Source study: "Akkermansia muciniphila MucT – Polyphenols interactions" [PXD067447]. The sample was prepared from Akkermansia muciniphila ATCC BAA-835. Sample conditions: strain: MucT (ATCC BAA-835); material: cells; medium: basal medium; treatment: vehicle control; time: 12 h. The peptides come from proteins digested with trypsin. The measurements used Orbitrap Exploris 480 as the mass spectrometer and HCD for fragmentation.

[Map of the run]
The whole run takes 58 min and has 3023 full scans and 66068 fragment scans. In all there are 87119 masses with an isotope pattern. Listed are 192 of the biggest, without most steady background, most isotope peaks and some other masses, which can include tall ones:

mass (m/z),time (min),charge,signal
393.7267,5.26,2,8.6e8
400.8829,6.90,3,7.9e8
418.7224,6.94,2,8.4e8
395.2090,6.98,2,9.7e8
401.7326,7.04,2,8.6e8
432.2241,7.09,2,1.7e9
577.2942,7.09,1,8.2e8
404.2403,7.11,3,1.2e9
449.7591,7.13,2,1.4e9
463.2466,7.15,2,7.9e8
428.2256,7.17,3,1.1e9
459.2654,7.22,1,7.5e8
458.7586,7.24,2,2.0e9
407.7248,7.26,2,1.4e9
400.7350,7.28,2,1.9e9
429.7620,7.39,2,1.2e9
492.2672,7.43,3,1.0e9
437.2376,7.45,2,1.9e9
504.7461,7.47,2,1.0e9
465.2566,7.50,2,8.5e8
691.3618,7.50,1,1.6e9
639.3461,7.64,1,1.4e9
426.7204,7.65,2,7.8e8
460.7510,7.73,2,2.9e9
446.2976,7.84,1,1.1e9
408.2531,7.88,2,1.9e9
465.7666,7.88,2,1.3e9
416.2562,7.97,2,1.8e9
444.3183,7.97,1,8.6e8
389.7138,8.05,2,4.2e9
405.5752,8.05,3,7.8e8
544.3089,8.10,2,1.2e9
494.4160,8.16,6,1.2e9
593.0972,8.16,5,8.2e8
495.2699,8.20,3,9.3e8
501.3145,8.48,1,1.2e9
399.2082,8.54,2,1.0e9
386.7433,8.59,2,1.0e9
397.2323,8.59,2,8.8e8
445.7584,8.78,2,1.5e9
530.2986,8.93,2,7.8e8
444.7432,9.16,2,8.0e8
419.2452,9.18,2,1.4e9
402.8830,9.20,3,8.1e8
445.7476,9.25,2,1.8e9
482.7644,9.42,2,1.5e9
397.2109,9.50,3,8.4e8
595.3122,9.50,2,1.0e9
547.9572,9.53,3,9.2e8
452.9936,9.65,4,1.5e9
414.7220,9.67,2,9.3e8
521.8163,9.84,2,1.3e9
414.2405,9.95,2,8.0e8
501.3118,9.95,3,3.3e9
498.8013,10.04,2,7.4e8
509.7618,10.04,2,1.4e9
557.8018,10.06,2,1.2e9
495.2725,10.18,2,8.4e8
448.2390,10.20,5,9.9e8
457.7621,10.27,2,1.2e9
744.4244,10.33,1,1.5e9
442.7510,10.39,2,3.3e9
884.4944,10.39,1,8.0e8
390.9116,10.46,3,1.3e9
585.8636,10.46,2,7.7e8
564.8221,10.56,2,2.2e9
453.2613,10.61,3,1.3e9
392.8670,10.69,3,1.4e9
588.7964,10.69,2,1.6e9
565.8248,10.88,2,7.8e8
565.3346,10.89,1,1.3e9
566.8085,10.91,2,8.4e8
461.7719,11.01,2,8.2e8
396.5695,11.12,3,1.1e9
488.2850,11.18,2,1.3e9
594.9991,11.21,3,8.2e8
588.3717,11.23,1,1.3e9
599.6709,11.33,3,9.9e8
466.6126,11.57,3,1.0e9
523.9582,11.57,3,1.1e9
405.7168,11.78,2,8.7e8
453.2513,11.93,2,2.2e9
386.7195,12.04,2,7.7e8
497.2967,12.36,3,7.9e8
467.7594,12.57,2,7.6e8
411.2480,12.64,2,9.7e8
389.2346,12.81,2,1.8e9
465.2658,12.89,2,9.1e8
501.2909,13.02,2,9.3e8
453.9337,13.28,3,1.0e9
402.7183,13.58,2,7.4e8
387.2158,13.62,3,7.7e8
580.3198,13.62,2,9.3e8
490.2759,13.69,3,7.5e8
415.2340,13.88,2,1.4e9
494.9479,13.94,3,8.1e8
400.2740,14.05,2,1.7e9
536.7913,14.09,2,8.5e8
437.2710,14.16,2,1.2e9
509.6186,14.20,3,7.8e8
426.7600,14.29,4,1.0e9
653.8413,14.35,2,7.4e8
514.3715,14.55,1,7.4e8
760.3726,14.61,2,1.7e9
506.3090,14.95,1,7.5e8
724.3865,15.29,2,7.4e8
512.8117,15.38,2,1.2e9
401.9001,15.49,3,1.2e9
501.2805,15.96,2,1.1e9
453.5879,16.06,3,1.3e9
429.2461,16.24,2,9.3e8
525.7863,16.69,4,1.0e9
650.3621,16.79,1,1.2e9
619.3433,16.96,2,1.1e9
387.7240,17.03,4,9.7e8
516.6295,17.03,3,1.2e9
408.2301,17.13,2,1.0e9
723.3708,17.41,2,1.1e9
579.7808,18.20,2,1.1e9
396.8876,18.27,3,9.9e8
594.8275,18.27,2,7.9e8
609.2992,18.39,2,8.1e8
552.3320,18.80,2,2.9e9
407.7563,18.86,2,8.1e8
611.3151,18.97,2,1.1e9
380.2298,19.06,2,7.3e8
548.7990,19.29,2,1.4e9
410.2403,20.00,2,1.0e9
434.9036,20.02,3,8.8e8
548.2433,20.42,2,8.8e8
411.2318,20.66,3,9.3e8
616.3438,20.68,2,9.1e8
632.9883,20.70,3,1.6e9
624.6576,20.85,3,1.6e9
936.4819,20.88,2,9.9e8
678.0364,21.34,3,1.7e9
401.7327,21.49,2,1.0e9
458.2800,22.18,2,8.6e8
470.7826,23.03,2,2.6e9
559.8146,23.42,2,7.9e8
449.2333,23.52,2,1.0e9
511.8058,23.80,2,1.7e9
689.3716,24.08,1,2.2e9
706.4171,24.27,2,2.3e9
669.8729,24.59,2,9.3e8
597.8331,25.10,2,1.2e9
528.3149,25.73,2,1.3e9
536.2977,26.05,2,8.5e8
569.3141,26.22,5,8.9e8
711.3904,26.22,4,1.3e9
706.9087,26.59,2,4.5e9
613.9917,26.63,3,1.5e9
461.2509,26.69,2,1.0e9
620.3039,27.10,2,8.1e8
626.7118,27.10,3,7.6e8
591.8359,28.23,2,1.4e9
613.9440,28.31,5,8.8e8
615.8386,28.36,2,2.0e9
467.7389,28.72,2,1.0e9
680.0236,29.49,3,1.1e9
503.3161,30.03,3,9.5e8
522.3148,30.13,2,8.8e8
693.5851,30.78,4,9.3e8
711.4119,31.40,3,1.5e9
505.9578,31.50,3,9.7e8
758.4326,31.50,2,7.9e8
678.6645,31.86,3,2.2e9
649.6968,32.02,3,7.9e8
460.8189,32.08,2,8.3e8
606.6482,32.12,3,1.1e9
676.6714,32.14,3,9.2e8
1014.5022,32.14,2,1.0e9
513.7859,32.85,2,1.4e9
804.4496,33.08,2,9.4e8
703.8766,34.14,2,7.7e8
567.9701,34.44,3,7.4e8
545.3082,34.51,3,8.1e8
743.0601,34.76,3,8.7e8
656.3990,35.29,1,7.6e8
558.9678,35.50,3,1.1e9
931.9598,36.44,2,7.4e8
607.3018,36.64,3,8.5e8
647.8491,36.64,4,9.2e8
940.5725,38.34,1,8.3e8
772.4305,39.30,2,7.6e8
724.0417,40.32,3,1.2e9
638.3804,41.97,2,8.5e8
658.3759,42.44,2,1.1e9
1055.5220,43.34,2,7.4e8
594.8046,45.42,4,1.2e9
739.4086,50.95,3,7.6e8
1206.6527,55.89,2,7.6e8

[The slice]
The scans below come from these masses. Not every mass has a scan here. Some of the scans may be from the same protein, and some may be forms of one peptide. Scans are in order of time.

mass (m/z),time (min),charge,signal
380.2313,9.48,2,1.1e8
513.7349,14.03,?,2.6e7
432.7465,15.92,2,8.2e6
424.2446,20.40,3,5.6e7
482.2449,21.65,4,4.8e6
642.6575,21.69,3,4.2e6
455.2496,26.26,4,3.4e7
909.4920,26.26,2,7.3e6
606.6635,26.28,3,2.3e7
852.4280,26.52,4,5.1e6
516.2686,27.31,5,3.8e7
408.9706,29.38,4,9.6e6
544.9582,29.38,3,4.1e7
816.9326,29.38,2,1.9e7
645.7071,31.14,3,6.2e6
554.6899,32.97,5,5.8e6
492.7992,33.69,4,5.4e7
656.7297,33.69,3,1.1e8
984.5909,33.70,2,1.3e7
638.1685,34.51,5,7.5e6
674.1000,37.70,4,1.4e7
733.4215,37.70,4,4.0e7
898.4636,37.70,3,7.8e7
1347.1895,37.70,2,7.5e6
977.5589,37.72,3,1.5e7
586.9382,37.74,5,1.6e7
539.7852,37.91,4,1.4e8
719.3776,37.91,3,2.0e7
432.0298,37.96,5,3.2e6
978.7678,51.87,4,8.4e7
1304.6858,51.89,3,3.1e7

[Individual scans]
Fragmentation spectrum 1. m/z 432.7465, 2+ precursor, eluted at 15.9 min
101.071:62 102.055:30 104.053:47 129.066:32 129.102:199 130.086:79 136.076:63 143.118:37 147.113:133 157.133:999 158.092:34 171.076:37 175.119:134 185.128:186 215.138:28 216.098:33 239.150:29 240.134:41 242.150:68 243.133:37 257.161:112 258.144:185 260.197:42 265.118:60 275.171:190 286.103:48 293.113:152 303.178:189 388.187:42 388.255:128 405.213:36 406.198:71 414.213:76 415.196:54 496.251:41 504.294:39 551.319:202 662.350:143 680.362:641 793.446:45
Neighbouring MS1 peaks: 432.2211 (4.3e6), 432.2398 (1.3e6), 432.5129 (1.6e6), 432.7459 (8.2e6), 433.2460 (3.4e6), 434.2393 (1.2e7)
Putative peptide: AIEYIQK
Confidence: 0.99
From: Sulfatase (Amuc_0121, B2ULS2)
Peaks accounted for: Imm-Q = 101.071 | Imm-E = 102.055 | y1-H2O = 129.102 | y1-NH3 = 130.086 | Imm-Y = 136.076 | y1 = 147.113 | a2 = 157.133 | b2 = 185.128 | int(IE-CO) = 215.138 | int(IQ) = 242.150 | int(IE) = 243.133 | y2-H2O = 257.161 | y2-NH3 = 258.144 | int(EY-CO) = 265.118 | y2 = 275.171 | int(EY) = 293.113 | int(IEY-H2O) = 388.187 | y3 = 388.255 | int(YIQ) = 405.213 | int(IEY) = 406.198 | y4 = 551.319 | y5-H2O = 662.350 | y5 = 680.362 | y6 = 793.446

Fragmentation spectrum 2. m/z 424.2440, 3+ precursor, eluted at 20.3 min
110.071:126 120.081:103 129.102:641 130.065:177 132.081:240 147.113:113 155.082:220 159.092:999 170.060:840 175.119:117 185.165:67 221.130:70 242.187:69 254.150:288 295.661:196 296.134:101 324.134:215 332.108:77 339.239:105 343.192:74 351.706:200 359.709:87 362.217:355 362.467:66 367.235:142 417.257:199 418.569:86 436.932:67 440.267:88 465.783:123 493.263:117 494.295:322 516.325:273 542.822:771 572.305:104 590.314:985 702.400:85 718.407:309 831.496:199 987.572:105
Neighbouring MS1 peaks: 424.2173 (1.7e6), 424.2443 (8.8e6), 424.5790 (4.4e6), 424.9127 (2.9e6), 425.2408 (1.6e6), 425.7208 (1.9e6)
Putative peptide: WPGVIKPGTTSK
Confidence: 0.99
From: Sulfatase (Amuc_0121, B2ULS2)
Peaks accounted for: y1-H2O = 129.102 | y1 = 147.113 | int(PG) = 155.082 | Imm-W = 159.092 | int(IK) = 242.187 | int(PGV) = 254.150 | y6++ = 295.661 | int(IKP) = 339.239 | y7++ = 359.709 | y11+++ = 362.217 | int(PGVI) = 367.235 | precursor-NH3+++ = 418.569 | y9++ = 465.783 | y5 = 493.263 | y10++ = 494.295 | y11++ = 542.822 | y6-H2O = 572.305 | y6 = 590.314 | y7 = 718.407 | y8 = 831.496 | y10 = 987.572

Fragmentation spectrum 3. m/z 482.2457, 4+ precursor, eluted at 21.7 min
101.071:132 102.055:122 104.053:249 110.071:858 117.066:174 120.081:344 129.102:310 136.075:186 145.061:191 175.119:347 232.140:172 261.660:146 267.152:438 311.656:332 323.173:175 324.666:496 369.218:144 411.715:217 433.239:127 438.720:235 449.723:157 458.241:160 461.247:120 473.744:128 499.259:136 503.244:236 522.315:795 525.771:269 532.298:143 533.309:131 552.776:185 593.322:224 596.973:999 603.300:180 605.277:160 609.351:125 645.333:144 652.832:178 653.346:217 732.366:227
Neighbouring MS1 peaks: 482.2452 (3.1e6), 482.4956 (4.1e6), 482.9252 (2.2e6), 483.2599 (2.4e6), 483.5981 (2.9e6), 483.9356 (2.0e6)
Putative peptide: HGVRGDVTVELDDCVRR
Confidence: 0.99
From: Sulfatase (Amuc_0121, B2ULS2)
Peaks accounted for: Imm-E = 102.055 | Imm-H = 110.071 | y1 = 175.119 | y4++ = 267.152 | b6++ = 311.656 | y5++ = 324.666 | b8++ = 411.715 | y7++ = 438.720 | b9++ = 461.247 | y8++ = 503.244 | b10++ = 525.771 | y9++ = 552.776 | y16+++ = 596.973 | y10++ = 603.300 | b6-NH3 = 605.277 | y11++ = 652.832

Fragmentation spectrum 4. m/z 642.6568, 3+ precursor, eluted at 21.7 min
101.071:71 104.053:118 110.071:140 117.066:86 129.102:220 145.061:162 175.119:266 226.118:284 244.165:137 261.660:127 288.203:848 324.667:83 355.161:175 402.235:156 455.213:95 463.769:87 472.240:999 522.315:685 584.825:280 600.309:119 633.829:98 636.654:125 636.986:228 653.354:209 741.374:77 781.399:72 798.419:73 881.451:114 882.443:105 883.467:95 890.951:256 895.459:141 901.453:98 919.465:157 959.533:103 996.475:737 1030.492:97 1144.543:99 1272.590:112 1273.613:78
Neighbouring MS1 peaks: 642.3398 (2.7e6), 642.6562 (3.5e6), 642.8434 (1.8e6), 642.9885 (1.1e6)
Putative peptide: HGVRGDVTVELDDCVRR
Confidence: 0.60
From: Sulfatase (Amuc_0121, B2ULS2), if the peptide is right
Peaks accounted for: Imm-H = 110.071 | y1 = 175.119 | y5++ = 324.667 | precursor-H2O+++ = 636.654 | precursor-NH3+++ = 636.986

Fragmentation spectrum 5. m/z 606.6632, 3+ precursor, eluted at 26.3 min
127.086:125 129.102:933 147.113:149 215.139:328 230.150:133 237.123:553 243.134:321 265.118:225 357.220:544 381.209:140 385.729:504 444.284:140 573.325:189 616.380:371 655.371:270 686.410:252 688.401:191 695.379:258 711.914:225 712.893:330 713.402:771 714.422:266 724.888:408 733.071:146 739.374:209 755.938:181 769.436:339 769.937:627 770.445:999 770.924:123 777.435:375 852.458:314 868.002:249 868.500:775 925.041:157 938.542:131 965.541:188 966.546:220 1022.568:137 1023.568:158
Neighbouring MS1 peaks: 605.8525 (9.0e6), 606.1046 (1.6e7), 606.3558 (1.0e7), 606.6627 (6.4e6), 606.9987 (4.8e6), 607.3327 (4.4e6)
Putative peptide: TYMIGKWHLGLGEKGK
Confidence: 0.90
From: Sulfatase (Amuc_0121, B2ULS2)
Peaks accounted for: y1-H2O = 129.102 | y1 = 147.113 | a2 = 237.123 | b2 = 265.118 | y12++ = 655.371 | y7 = 688.401 | y13++ = 711.914 | y14++ = 777.435 | y9 = 938.542

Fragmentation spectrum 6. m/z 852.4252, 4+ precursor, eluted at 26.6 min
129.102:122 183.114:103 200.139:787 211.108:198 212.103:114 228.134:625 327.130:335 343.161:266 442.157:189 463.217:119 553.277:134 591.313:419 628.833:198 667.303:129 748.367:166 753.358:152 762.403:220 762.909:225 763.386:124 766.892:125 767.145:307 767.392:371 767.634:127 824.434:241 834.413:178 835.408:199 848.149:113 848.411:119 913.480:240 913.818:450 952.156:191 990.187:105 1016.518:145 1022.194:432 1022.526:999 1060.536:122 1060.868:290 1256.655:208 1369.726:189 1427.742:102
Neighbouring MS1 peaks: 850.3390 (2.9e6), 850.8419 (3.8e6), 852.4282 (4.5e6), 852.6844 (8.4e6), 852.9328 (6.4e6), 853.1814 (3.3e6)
Putative peptide: NLDPNDPIEVSYKHNFPGLPNGKDNKDQLK
Confidence: 0.60
From: Sulfatase (Amuc_0121, B2ULS2), if the peptide is right
Peaks accounted for: y1-H2O = 129.102 | a2 = 200.139 | b2-NH3 = 211.108 | b2 = 228.134 | int(DPN) = 327.130 | b3 = 343.161 | int(DPND) = 442.157 | y11++ = 628.833 | y14++ = 762.403 | y14++ 13C = 762.909 | y27++++ = 766.892 | y27++++ 13C = 767.145 | y20+++ = 767.392 | y24+++ = 913.480 | y24+++ 13C = 913.818 | y27+++ = 1022.194 | y27+++ 13C = 1022.526 | y28+++ = 1060.536 | y28+++ 13C = 1060.868 | y11 = 1256.655 | y12 = 1369.726

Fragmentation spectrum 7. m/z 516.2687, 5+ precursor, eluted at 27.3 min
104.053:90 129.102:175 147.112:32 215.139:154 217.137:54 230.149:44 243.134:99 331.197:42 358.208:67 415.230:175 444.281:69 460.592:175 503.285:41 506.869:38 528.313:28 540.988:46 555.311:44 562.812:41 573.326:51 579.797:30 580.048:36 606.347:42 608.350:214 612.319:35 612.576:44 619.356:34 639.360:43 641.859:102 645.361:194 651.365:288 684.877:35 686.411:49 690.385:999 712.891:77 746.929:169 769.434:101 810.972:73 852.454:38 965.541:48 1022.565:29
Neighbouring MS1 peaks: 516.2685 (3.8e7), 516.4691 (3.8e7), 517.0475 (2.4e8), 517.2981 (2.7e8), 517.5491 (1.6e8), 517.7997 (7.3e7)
Putative peptide: MLQSHGYKTYMIGKWHLGLGEK
Confidence: 0.60
From: Sulfatase (Amuc_0121, B2ULS2), if the peptide is right
Peaks accounted for: Imm-M = 104.053 | y1-H2O = 129.102 | y1 = 147.112 | a2 = 217.137 | y5 = 503.285 | y10++ = 562.812 | y11++ = 619.356 | y12++ = 684.877
Probable co-eluting peptide: IETTKIPADRIGELIGPGGK (4+), giving b2 = 243.134 | y4 = 358.208 | y5 = 415.230 | y6 = 528.313 | b5 = 573.326 | b6 = 686.411

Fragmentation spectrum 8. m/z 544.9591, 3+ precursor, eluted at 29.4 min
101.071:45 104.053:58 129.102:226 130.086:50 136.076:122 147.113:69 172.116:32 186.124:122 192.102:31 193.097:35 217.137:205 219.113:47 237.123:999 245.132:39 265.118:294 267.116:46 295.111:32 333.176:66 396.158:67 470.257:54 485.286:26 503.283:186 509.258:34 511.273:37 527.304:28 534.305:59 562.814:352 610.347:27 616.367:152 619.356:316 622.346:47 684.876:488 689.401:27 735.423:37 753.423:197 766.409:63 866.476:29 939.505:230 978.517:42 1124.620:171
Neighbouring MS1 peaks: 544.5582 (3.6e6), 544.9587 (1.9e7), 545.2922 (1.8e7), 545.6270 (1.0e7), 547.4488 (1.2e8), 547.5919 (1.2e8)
Relative to scan 5, the neutral mass is about 185.11 Da lighter. Recurring here: scan 5's b2 and y1. Shifted by that mass, divided by the ion's charge: scan 5's y7 to 503.283 (y5 here), y9 to 753.423 (y7 here), y12++ to 562.814 (y10++ here), y13++ to 619.356 (y11++ here), y14++ to 684.876 (y12++ here).
Putative peptide: TYMIGKWHLGLGEK
Confidence: 0.99
From: Sulfatase (Amuc_0121, B2ULS2)
Peaks accounted for: Imm-M = 104.053 | y1-H2O = 129.102 | y1-NH3 = 130.086 | Imm-Y = 136.076 | y1 = 147.113 | int(GK) = 186.124 | int(MI-CO) = 217.137 | a2 = 237.123 | int(MI) = 245.132 | b2 = 265.118 | int(YM-CO) = 267.116 | int(YM) = 295.111 | y3 = 333.176 | b3 = 396.158 | y8++ = 470.257 | int(IGKW) = 485.286 | y5 = 503.283 | b8++ = 509.258 | y13+++ = 511.273 | y9++ = 534.305 | y10++ = 562.814 | y11-H2O++ = 610.347 | y6 = 616.367 | y11++ = 619.356 | y12++ = 684.876 | y7 = 753.423 | y13++ = 766.409 | y8 = 939.505 | y10 = 1124.620

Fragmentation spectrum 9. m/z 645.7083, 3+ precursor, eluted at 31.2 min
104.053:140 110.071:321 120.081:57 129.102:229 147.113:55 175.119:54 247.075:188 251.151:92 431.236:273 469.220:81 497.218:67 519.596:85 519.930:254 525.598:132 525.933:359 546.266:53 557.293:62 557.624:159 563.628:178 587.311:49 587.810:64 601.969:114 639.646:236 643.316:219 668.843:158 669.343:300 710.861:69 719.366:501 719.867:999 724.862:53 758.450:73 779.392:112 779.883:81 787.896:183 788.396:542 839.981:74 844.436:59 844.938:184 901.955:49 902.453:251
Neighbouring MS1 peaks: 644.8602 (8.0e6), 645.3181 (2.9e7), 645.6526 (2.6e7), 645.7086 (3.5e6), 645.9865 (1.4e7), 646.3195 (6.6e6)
Putative peptide: AGKYSILEGGSRIPFIVK
Confidence: 0.60
From: Sulfatase (Amuc_0121, B2ULS2), if the peptide is right
Peaks accounted for: b3-H2O++ = 120.081 | y1-H2O = 129.102 | y1 = 147.113 | y14++ = 758.450 | y15++ = 839.981 | b9-NH3 = 902.453
Probable co-eluting peptide: MDLHTYLRNFPDAQGR (3+), giving y1 = 175.119 | b2 = 247.075 | y4 = 431.236 | b4 = 497.218 | y5 = 546.266 | y6 = 643.316

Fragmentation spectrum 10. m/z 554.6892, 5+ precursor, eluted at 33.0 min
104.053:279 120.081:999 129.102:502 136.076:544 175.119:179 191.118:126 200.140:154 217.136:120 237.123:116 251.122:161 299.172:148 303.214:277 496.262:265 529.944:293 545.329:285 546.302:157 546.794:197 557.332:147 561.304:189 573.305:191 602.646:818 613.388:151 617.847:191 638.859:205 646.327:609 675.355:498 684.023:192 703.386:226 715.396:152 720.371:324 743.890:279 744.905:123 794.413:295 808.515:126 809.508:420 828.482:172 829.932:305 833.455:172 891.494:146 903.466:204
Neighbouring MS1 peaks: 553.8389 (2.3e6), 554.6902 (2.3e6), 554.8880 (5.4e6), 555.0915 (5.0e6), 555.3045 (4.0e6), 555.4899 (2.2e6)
Putative peptide: AKEPFFLMFATHDIHVPRCPEKR
Confidence: 0.99
From: Sulfatase (Amuc_0121, B2ULS2)
Peaks accounted for: Imm-M = 104.053 | Imm-F = 120.081 | y1 = 175.119 | b2 = 200.140 | y2 = 303.214 | y12+++ = 496.262 | y13+++ = 529.944 | y9++ = 561.304 | b5 = 573.305 | y15+++ = 602.646 | y10++ = 617.847 | y16+++ = 646.327 | y11++ = 675.355 | y17+++ = 684.023 | b6 = 720.371 | y12++ = 743.890 | y13++ = 794.413 | y14++ = 829.932 | b7 = 833.455 | y15++ = 903.466

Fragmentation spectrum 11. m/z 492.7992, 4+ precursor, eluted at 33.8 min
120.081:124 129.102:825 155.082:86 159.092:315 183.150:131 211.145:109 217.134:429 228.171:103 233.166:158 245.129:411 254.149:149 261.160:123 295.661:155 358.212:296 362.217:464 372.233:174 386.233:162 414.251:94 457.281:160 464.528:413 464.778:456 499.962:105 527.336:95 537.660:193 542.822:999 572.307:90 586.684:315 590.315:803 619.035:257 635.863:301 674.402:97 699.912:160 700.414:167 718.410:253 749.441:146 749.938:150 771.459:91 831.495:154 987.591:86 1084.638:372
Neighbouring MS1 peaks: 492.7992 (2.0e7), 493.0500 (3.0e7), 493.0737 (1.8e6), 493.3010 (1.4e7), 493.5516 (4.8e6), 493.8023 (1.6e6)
Against scan 2, this peptide measures about 697.46 Da heavier. Shared peaks include that scan's y6, y6++, y7, y8, y10, y11++ and y11+++.
Putative peptide: IPFIVKWPGVIKPGTTSK
Confidence: 0.99
From: Sulfatase (Amuc_0121, B2ULS2)
Peaks accounted for: Imm-F = 120.081 | y1-H2O = 129.102 | int(PG) = 155.082 | y3-H2O++ = 159.092 | a2 = 183.150 | b2 = 211.145 | int(PF-CO) = 217.134 | int(VK) = 228.171 | int(FI-CO) = 233.166 | int(PF) = 245.129 | int(PGV) = 254.149 | int(FI) = 261.160 | y6++ = 295.661 | b3 = 358.212 | y11+++ = 362.217 | int(VKW) = 414.251 | int(PFIV) = 457.281 | y17++++ = 464.528 | y17++++ 13C = 464.778 | y14+++ = 499.962 | int(IVKW) = 527.336 | y15+++ = 537.660 | y11++ = 542.822 | y6-H2O = 572.307 | y16+++ = 586.684 | y6 = 590.315 | y17+++ = 619.035 | y12++ = 635.863 | y13++ = 699.912 | y13++ 13C = 700.414 | y7 = 718.410 | y14++ = 749.441 | y14++ 13C = 749.938 | int(PFIVKW) = 771.459 | y8 = 831.495 | y10 = 987.591 | y11 = 1084.638

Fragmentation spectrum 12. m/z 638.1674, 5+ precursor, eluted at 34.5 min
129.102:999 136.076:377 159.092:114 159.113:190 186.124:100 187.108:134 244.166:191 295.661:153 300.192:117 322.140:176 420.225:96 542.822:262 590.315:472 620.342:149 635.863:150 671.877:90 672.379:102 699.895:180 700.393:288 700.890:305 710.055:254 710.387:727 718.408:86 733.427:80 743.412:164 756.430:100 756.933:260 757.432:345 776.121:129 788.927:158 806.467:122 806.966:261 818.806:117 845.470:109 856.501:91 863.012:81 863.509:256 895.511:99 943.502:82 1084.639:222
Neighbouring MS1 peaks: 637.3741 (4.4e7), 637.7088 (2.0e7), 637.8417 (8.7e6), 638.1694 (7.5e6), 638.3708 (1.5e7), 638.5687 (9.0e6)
Relative to scan 11, the neutral mass is about 1218.63 Da heavier. Shared peaks include that scan's y6, y6++, y7, y11, y11++ and y12++.
Putative peptide: AGKYSILEGGSRIPFIVKWPGVIKPGTTSK
Confidence: 0.90
From: Sulfatase (Amuc_0121, B2ULS2)
Peaks accounted for: y1-H2O = 129.102 | Imm-Y = 136.076 | y3-H2O++ = 159.092 | y6++ = 295.661 | b4 = 420.225 | y11++ = 542.822 | y6 = 590.315 | b6 = 620.342 | y12++ = 635.863 | y7-H2O = 700.393 | y7 = 718.408 | b7 = 733.427 | b15++ = 788.927 | y23+++ = 818.806 | b16++ = 845.470 | y24+++ = 856.501 | y11 = 1084.639

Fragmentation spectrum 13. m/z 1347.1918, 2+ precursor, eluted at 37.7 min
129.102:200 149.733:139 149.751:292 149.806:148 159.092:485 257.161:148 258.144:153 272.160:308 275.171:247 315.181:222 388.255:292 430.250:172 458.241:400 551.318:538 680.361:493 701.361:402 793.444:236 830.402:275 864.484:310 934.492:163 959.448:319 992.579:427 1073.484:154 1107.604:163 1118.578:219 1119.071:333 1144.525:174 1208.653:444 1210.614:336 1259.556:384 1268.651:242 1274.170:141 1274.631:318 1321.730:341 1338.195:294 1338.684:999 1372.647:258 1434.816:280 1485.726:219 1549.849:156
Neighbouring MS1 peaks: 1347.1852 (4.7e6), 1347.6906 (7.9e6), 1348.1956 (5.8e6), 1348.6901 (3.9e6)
Relative to scan 1, this peptide measures about 1828.89 Da heavier. The peaks in common include scan 1's y2, y3, y4, y5 and y6.
Putative peptide: SALWKDEENADIITDKAIEYIQK
Confidence: 0.99
From: Sulfatase (Amuc_0121, B2ULS2)
Peaks accounted for: y1-H2O = 129.102 | Imm-W = 159.092 | y2-H2O = 257.161 | y2-NH3 = 258.144 | b3 = 272.160 | y2 = 275.171 | int(WK) = 315.181 | y3 = 388.255 | b4 = 458.241 | y4 = 551.318 | y5 = 680.361 | b6 = 701.361 | y6 = 793.444 | b7 = 830.402 | y7 = 864.484 | b8 = 959.448 | y8 = 992.579 | b9 = 1073.484 | y9 = 1107.604 | y19++ = 1118.578 | y19++ 13C = 1119.071 | b10 = 1144.525 | y10 = 1208.653 | b11 = 1259.556 | y11 = 1321.730 | precursor-NH3++ = 1338.684 | b12 = 1372.647 | y12 = 1434.816 | b13 = 1485.726 | y13 = 1549.849

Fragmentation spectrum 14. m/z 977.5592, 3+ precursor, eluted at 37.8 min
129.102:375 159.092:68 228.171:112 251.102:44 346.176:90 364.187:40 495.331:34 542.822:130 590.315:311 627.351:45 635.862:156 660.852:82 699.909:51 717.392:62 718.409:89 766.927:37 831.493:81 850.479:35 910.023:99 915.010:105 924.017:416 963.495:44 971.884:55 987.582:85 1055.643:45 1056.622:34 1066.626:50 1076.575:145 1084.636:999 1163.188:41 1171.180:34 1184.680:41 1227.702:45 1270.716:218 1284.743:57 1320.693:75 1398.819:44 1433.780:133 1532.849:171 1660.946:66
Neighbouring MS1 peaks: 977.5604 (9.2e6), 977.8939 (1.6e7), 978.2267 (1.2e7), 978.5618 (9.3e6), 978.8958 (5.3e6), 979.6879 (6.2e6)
Relative to scan 12, this peptide measures about 256.14 Da lighter. Recurring here: scan 12's y6, y7, y11, y11++ and y12++. Shifted by that mass, divided by the ion's charge: that scan's b15++ to 660.852 (b12++ here), b16++ to 717.392 (b13++ here).
Putative peptide: YSILEGGSRIPFIVKWPGVIKPGTTSK
Confidence: 0.99
From: Sulfatase (Amuc_0121, B2ULS2)
Peaks accounted for: y1-H2O = 129.102 | int(VK) = 228.171 | b2 = 251.102 | b3-H2O = 346.176 | b3 = 364.187 | int(PGVIK) = 495.331 | y11++ = 542.822 | y6 = 590.315 | y12-NH3++ = 627.351 | y12++ = 635.862 | b12++ = 660.852 | y13++ = 699.909 | b13++ = 717.392 | y7 = 718.409 | b14++ = 766.927 | y8 = 831.493 | b16-H2O++ = 915.010 | b16++ = 924.017 | b9 = 963.495 | precursor-NH3+++ = 971.884 | y10 = 987.582 | y11-H2O = 1066.626 | b10 = 1076.575 | y11 = 1084.636 | b21++ = 1171.180 | y23++ = 1227.702 | y12 = 1270.716 | b12 = 1320.693 | y13 = 1398.819 | b13 = 1433.780 | b14 = 1532.849 | b15 = 1660.946

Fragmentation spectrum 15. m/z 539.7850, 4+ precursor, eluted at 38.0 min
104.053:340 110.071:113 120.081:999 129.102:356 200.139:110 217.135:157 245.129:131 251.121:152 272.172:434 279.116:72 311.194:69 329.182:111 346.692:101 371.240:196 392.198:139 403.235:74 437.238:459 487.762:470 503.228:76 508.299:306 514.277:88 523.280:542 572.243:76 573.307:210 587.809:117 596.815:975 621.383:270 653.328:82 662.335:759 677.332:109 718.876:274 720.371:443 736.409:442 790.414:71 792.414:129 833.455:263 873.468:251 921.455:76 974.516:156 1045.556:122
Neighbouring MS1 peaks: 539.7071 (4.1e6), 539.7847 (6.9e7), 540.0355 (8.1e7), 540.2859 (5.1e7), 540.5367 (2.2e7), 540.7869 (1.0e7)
Relative to scan 10, the neutral mass is about 613.30 Da lighter. Recurring here: that scan's b2, b5, b6 and b7. Moved by the same mass, divided by the ion's charge: scan 10's y10++ to 311.194 (y5++ here), y12++ to 437.238 (y7++ here), y13++ to 487.762 (y8++ here), y14++ to 523.280 (y9++ here), y15++ to 596.815 (y10++ here).
Putative peptide: AKEPFFLMFATHDIHVPR
Confidence: 0.99
From: Sulfatase (Amuc_0121, B2ULS2)
Peaks accounted for: Imm-M = 104.053 | Imm-H = 110.071 | Imm-F = 120.081 | b2 = 200.139 | int(PF-CO) = 217.135 | int(PF) = 245.129 | int(MF-CO) = 251.121 | y2 = 272.172 | int(MF) = 279.116 | y5++ = 311.194 | b3 = 329.182 | y3 = 371.240 | int(PFF) = 392.198 | y7++ = 437.238 | y8++ = 487.762 | y4 = 508.299 | y9-H2O++ = 514.277 | y9++ = 523.280 | b5 = 573.307 | y10-H2O++ = 587.809 | y10++ = 596.815 | y5 = 621.383 | y11-H2O++ = 653.328 | y11++ = 662.335 | y12++ = 718.876 | b6 = 720.371 | y6 = 736.409 | y13++ = 792.414 | b7 = 833.455 | y7 = 873.468 | y8 = 974.516 | y9 = 1045.556

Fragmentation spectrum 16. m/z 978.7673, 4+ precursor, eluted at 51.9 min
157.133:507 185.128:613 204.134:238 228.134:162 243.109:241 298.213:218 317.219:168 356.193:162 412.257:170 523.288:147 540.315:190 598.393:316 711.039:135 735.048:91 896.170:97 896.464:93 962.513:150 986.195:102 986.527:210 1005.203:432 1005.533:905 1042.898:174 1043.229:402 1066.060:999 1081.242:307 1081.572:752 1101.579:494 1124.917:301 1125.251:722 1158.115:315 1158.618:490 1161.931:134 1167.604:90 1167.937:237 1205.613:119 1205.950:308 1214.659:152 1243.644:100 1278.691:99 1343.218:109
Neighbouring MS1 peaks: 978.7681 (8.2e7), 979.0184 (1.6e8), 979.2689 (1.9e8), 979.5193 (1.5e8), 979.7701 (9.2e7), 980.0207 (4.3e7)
Putative peptide: ALLNQMDLGASLEQLLAPGKANSFRDSENVMPALLGK
Confidence: 0.98
From: Sulfatase (Amuc_0121, B2ULS2)
Peaks accounted for: a2 = 157.133 | b2 = 185.128 | y2 = 204.134 | int(LN) = 228.134 | int(NQ) = 243.109 | b3 = 298.213 | y3 = 317.219 | int(LNQ) = 356.193 | b4 = 412.257 | b5-NH3 = 523.288 | b5 = 540.315 | y6 = 598.393 | y20+++ = 711.039 | y27+++ = 962.513 | y28+++ = 986.195 | y28+++ 13C = 986.527 | y29+++ = 1005.203 | y29+++ 13C = 1005.533 | y30+++ = 1042.898 | y30+++ 13C = 1043.229 | y20++ = 1066.060 | y31+++ = 1081.242 | y31+++ 13C = 1081.572 | y21++ = 1101.579 | y32+++ = 1124.917 | y32+++ 13C = 1125.251 | y22++ = 1158.115 | y11 = 1158.618 | y33+++ = 1167.604 | y33+++ 13C = 1167.937 | y34+++ = 1205.613 | y34+++ 13C = 1205.950 | y23++ = 1214.659 | y24++ = 1278.691 | y25++ = 1343.218

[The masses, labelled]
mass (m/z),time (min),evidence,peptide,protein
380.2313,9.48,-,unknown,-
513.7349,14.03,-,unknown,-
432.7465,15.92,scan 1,AIEYIQK,Sulfatase (B2ULS2)
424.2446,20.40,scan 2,WPGVIKPGTTSK,Sulfatase (B2ULS2)
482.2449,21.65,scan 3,HGVRGDVTVELDDCVRR,Sulfatase (B2ULS2)
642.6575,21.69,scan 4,HGVRGDVTVELDDCVRR (uncertain),"Sulfatase (B2ULS2), if the peptide is right"
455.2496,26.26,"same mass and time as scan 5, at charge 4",TYMIGKWHLGLGEKGK,Sulfatase (B2ULS2)
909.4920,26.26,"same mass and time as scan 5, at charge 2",TYMIGKWHLGLGEKGK,Sulfatase (B2ULS2)
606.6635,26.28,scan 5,TYMIGKWHLGLGEKGK,Sulfatase (B2ULS2)
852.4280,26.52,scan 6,NLDPNDPIEVSYKHNFPGLPNGKDNKDQLK (uncertain),"Sulfatase (B2ULS2), if the peptide is right"
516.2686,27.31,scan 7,MLQSHGYKTYMIGKWHLGLGEK (uncertain),"Sulfatase (B2ULS2), if the peptide is right"
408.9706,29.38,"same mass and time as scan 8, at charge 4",TYMIGKWHLGLGEK,Sulfatase (B2ULS2)
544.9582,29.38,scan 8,TYMIGKWHLGLGEK,Sulfatase (B2ULS2)
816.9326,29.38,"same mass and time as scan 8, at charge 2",TYMIGKWHLGLGEK,Sulfatase (B2ULS2)
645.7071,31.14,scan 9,AGKYSILEGGSRIPFIVK (uncertain),"Sulfatase (B2ULS2), if the peptide is right"
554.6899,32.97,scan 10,AKEPFFLMFATHDIHVPRCPEKR,Sulfatase (B2ULS2)
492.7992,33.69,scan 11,IPFIVKWPGVIKPGTTSK,Sulfatase (B2ULS2)
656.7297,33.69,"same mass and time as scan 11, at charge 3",IPFIVKWPGVIKPGTTSK,Sulfatase (B2ULS2)
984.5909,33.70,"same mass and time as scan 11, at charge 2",IPFIVKWPGVIKPGTTSK,Sulfatase (B2ULS2)
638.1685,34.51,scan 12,AGKYSILEGGSRIPFIVKWPGVIKPGTTSK,Sulfatase (B2ULS2)
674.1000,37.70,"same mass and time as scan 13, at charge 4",SALWKDEENADIITDKAIEYIQK,Sulfatase (B2ULS2)
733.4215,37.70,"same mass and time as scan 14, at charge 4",YSILEGGSRIPFIVKWPGVIKPGTTSK,Sulfatase (B2ULS2)
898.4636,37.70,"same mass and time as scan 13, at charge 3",SALWKDEENADIITDKAIEYIQK,Sulfatase (B2ULS2)
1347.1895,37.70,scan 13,SALWKDEENADIITDKAIEYIQK,Sulfatase (B2ULS2)
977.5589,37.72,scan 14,YSILEGGSRIPFIVKWPGVIKPGTTSK,Sulfatase (B2ULS2)
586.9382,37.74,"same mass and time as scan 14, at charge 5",YSILEGGSRIPFIVKWPGVIKPGTTSK,Sulfatase (B2ULS2)
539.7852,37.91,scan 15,AKEPFFLMFATHDIHVPR,Sulfatase (B2ULS2)
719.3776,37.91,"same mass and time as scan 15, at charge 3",AKEPFFLMFATHDIHVPR,Sulfatase (B2ULS2)
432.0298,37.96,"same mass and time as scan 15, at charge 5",AKEPFFLMFATHDIHVPR,Sulfatase (B2ULS2)
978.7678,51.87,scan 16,ALLNQMDLGASLEQLLAPGKANSFRDSENVMPALLGK,Sulfatase (B2ULS2)
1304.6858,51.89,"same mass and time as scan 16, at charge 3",ALLNQMDLGASLEQLLAPGKANSFRDSENVMPALLGK,Sulfatase (B2ULS2)

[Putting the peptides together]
- Scans 1, 2, 3, 5, 8, 10, 11, 12, 13, 14, 15 and 16: 12 peptides of Sulfatase (Amuc_0121, B2ULS2). These scans cover residues 126-141, 238-260, 264-286, 293-309 and 358-424 of its 526 residues. Scans 4, 6, 7 and 9 may belong here too.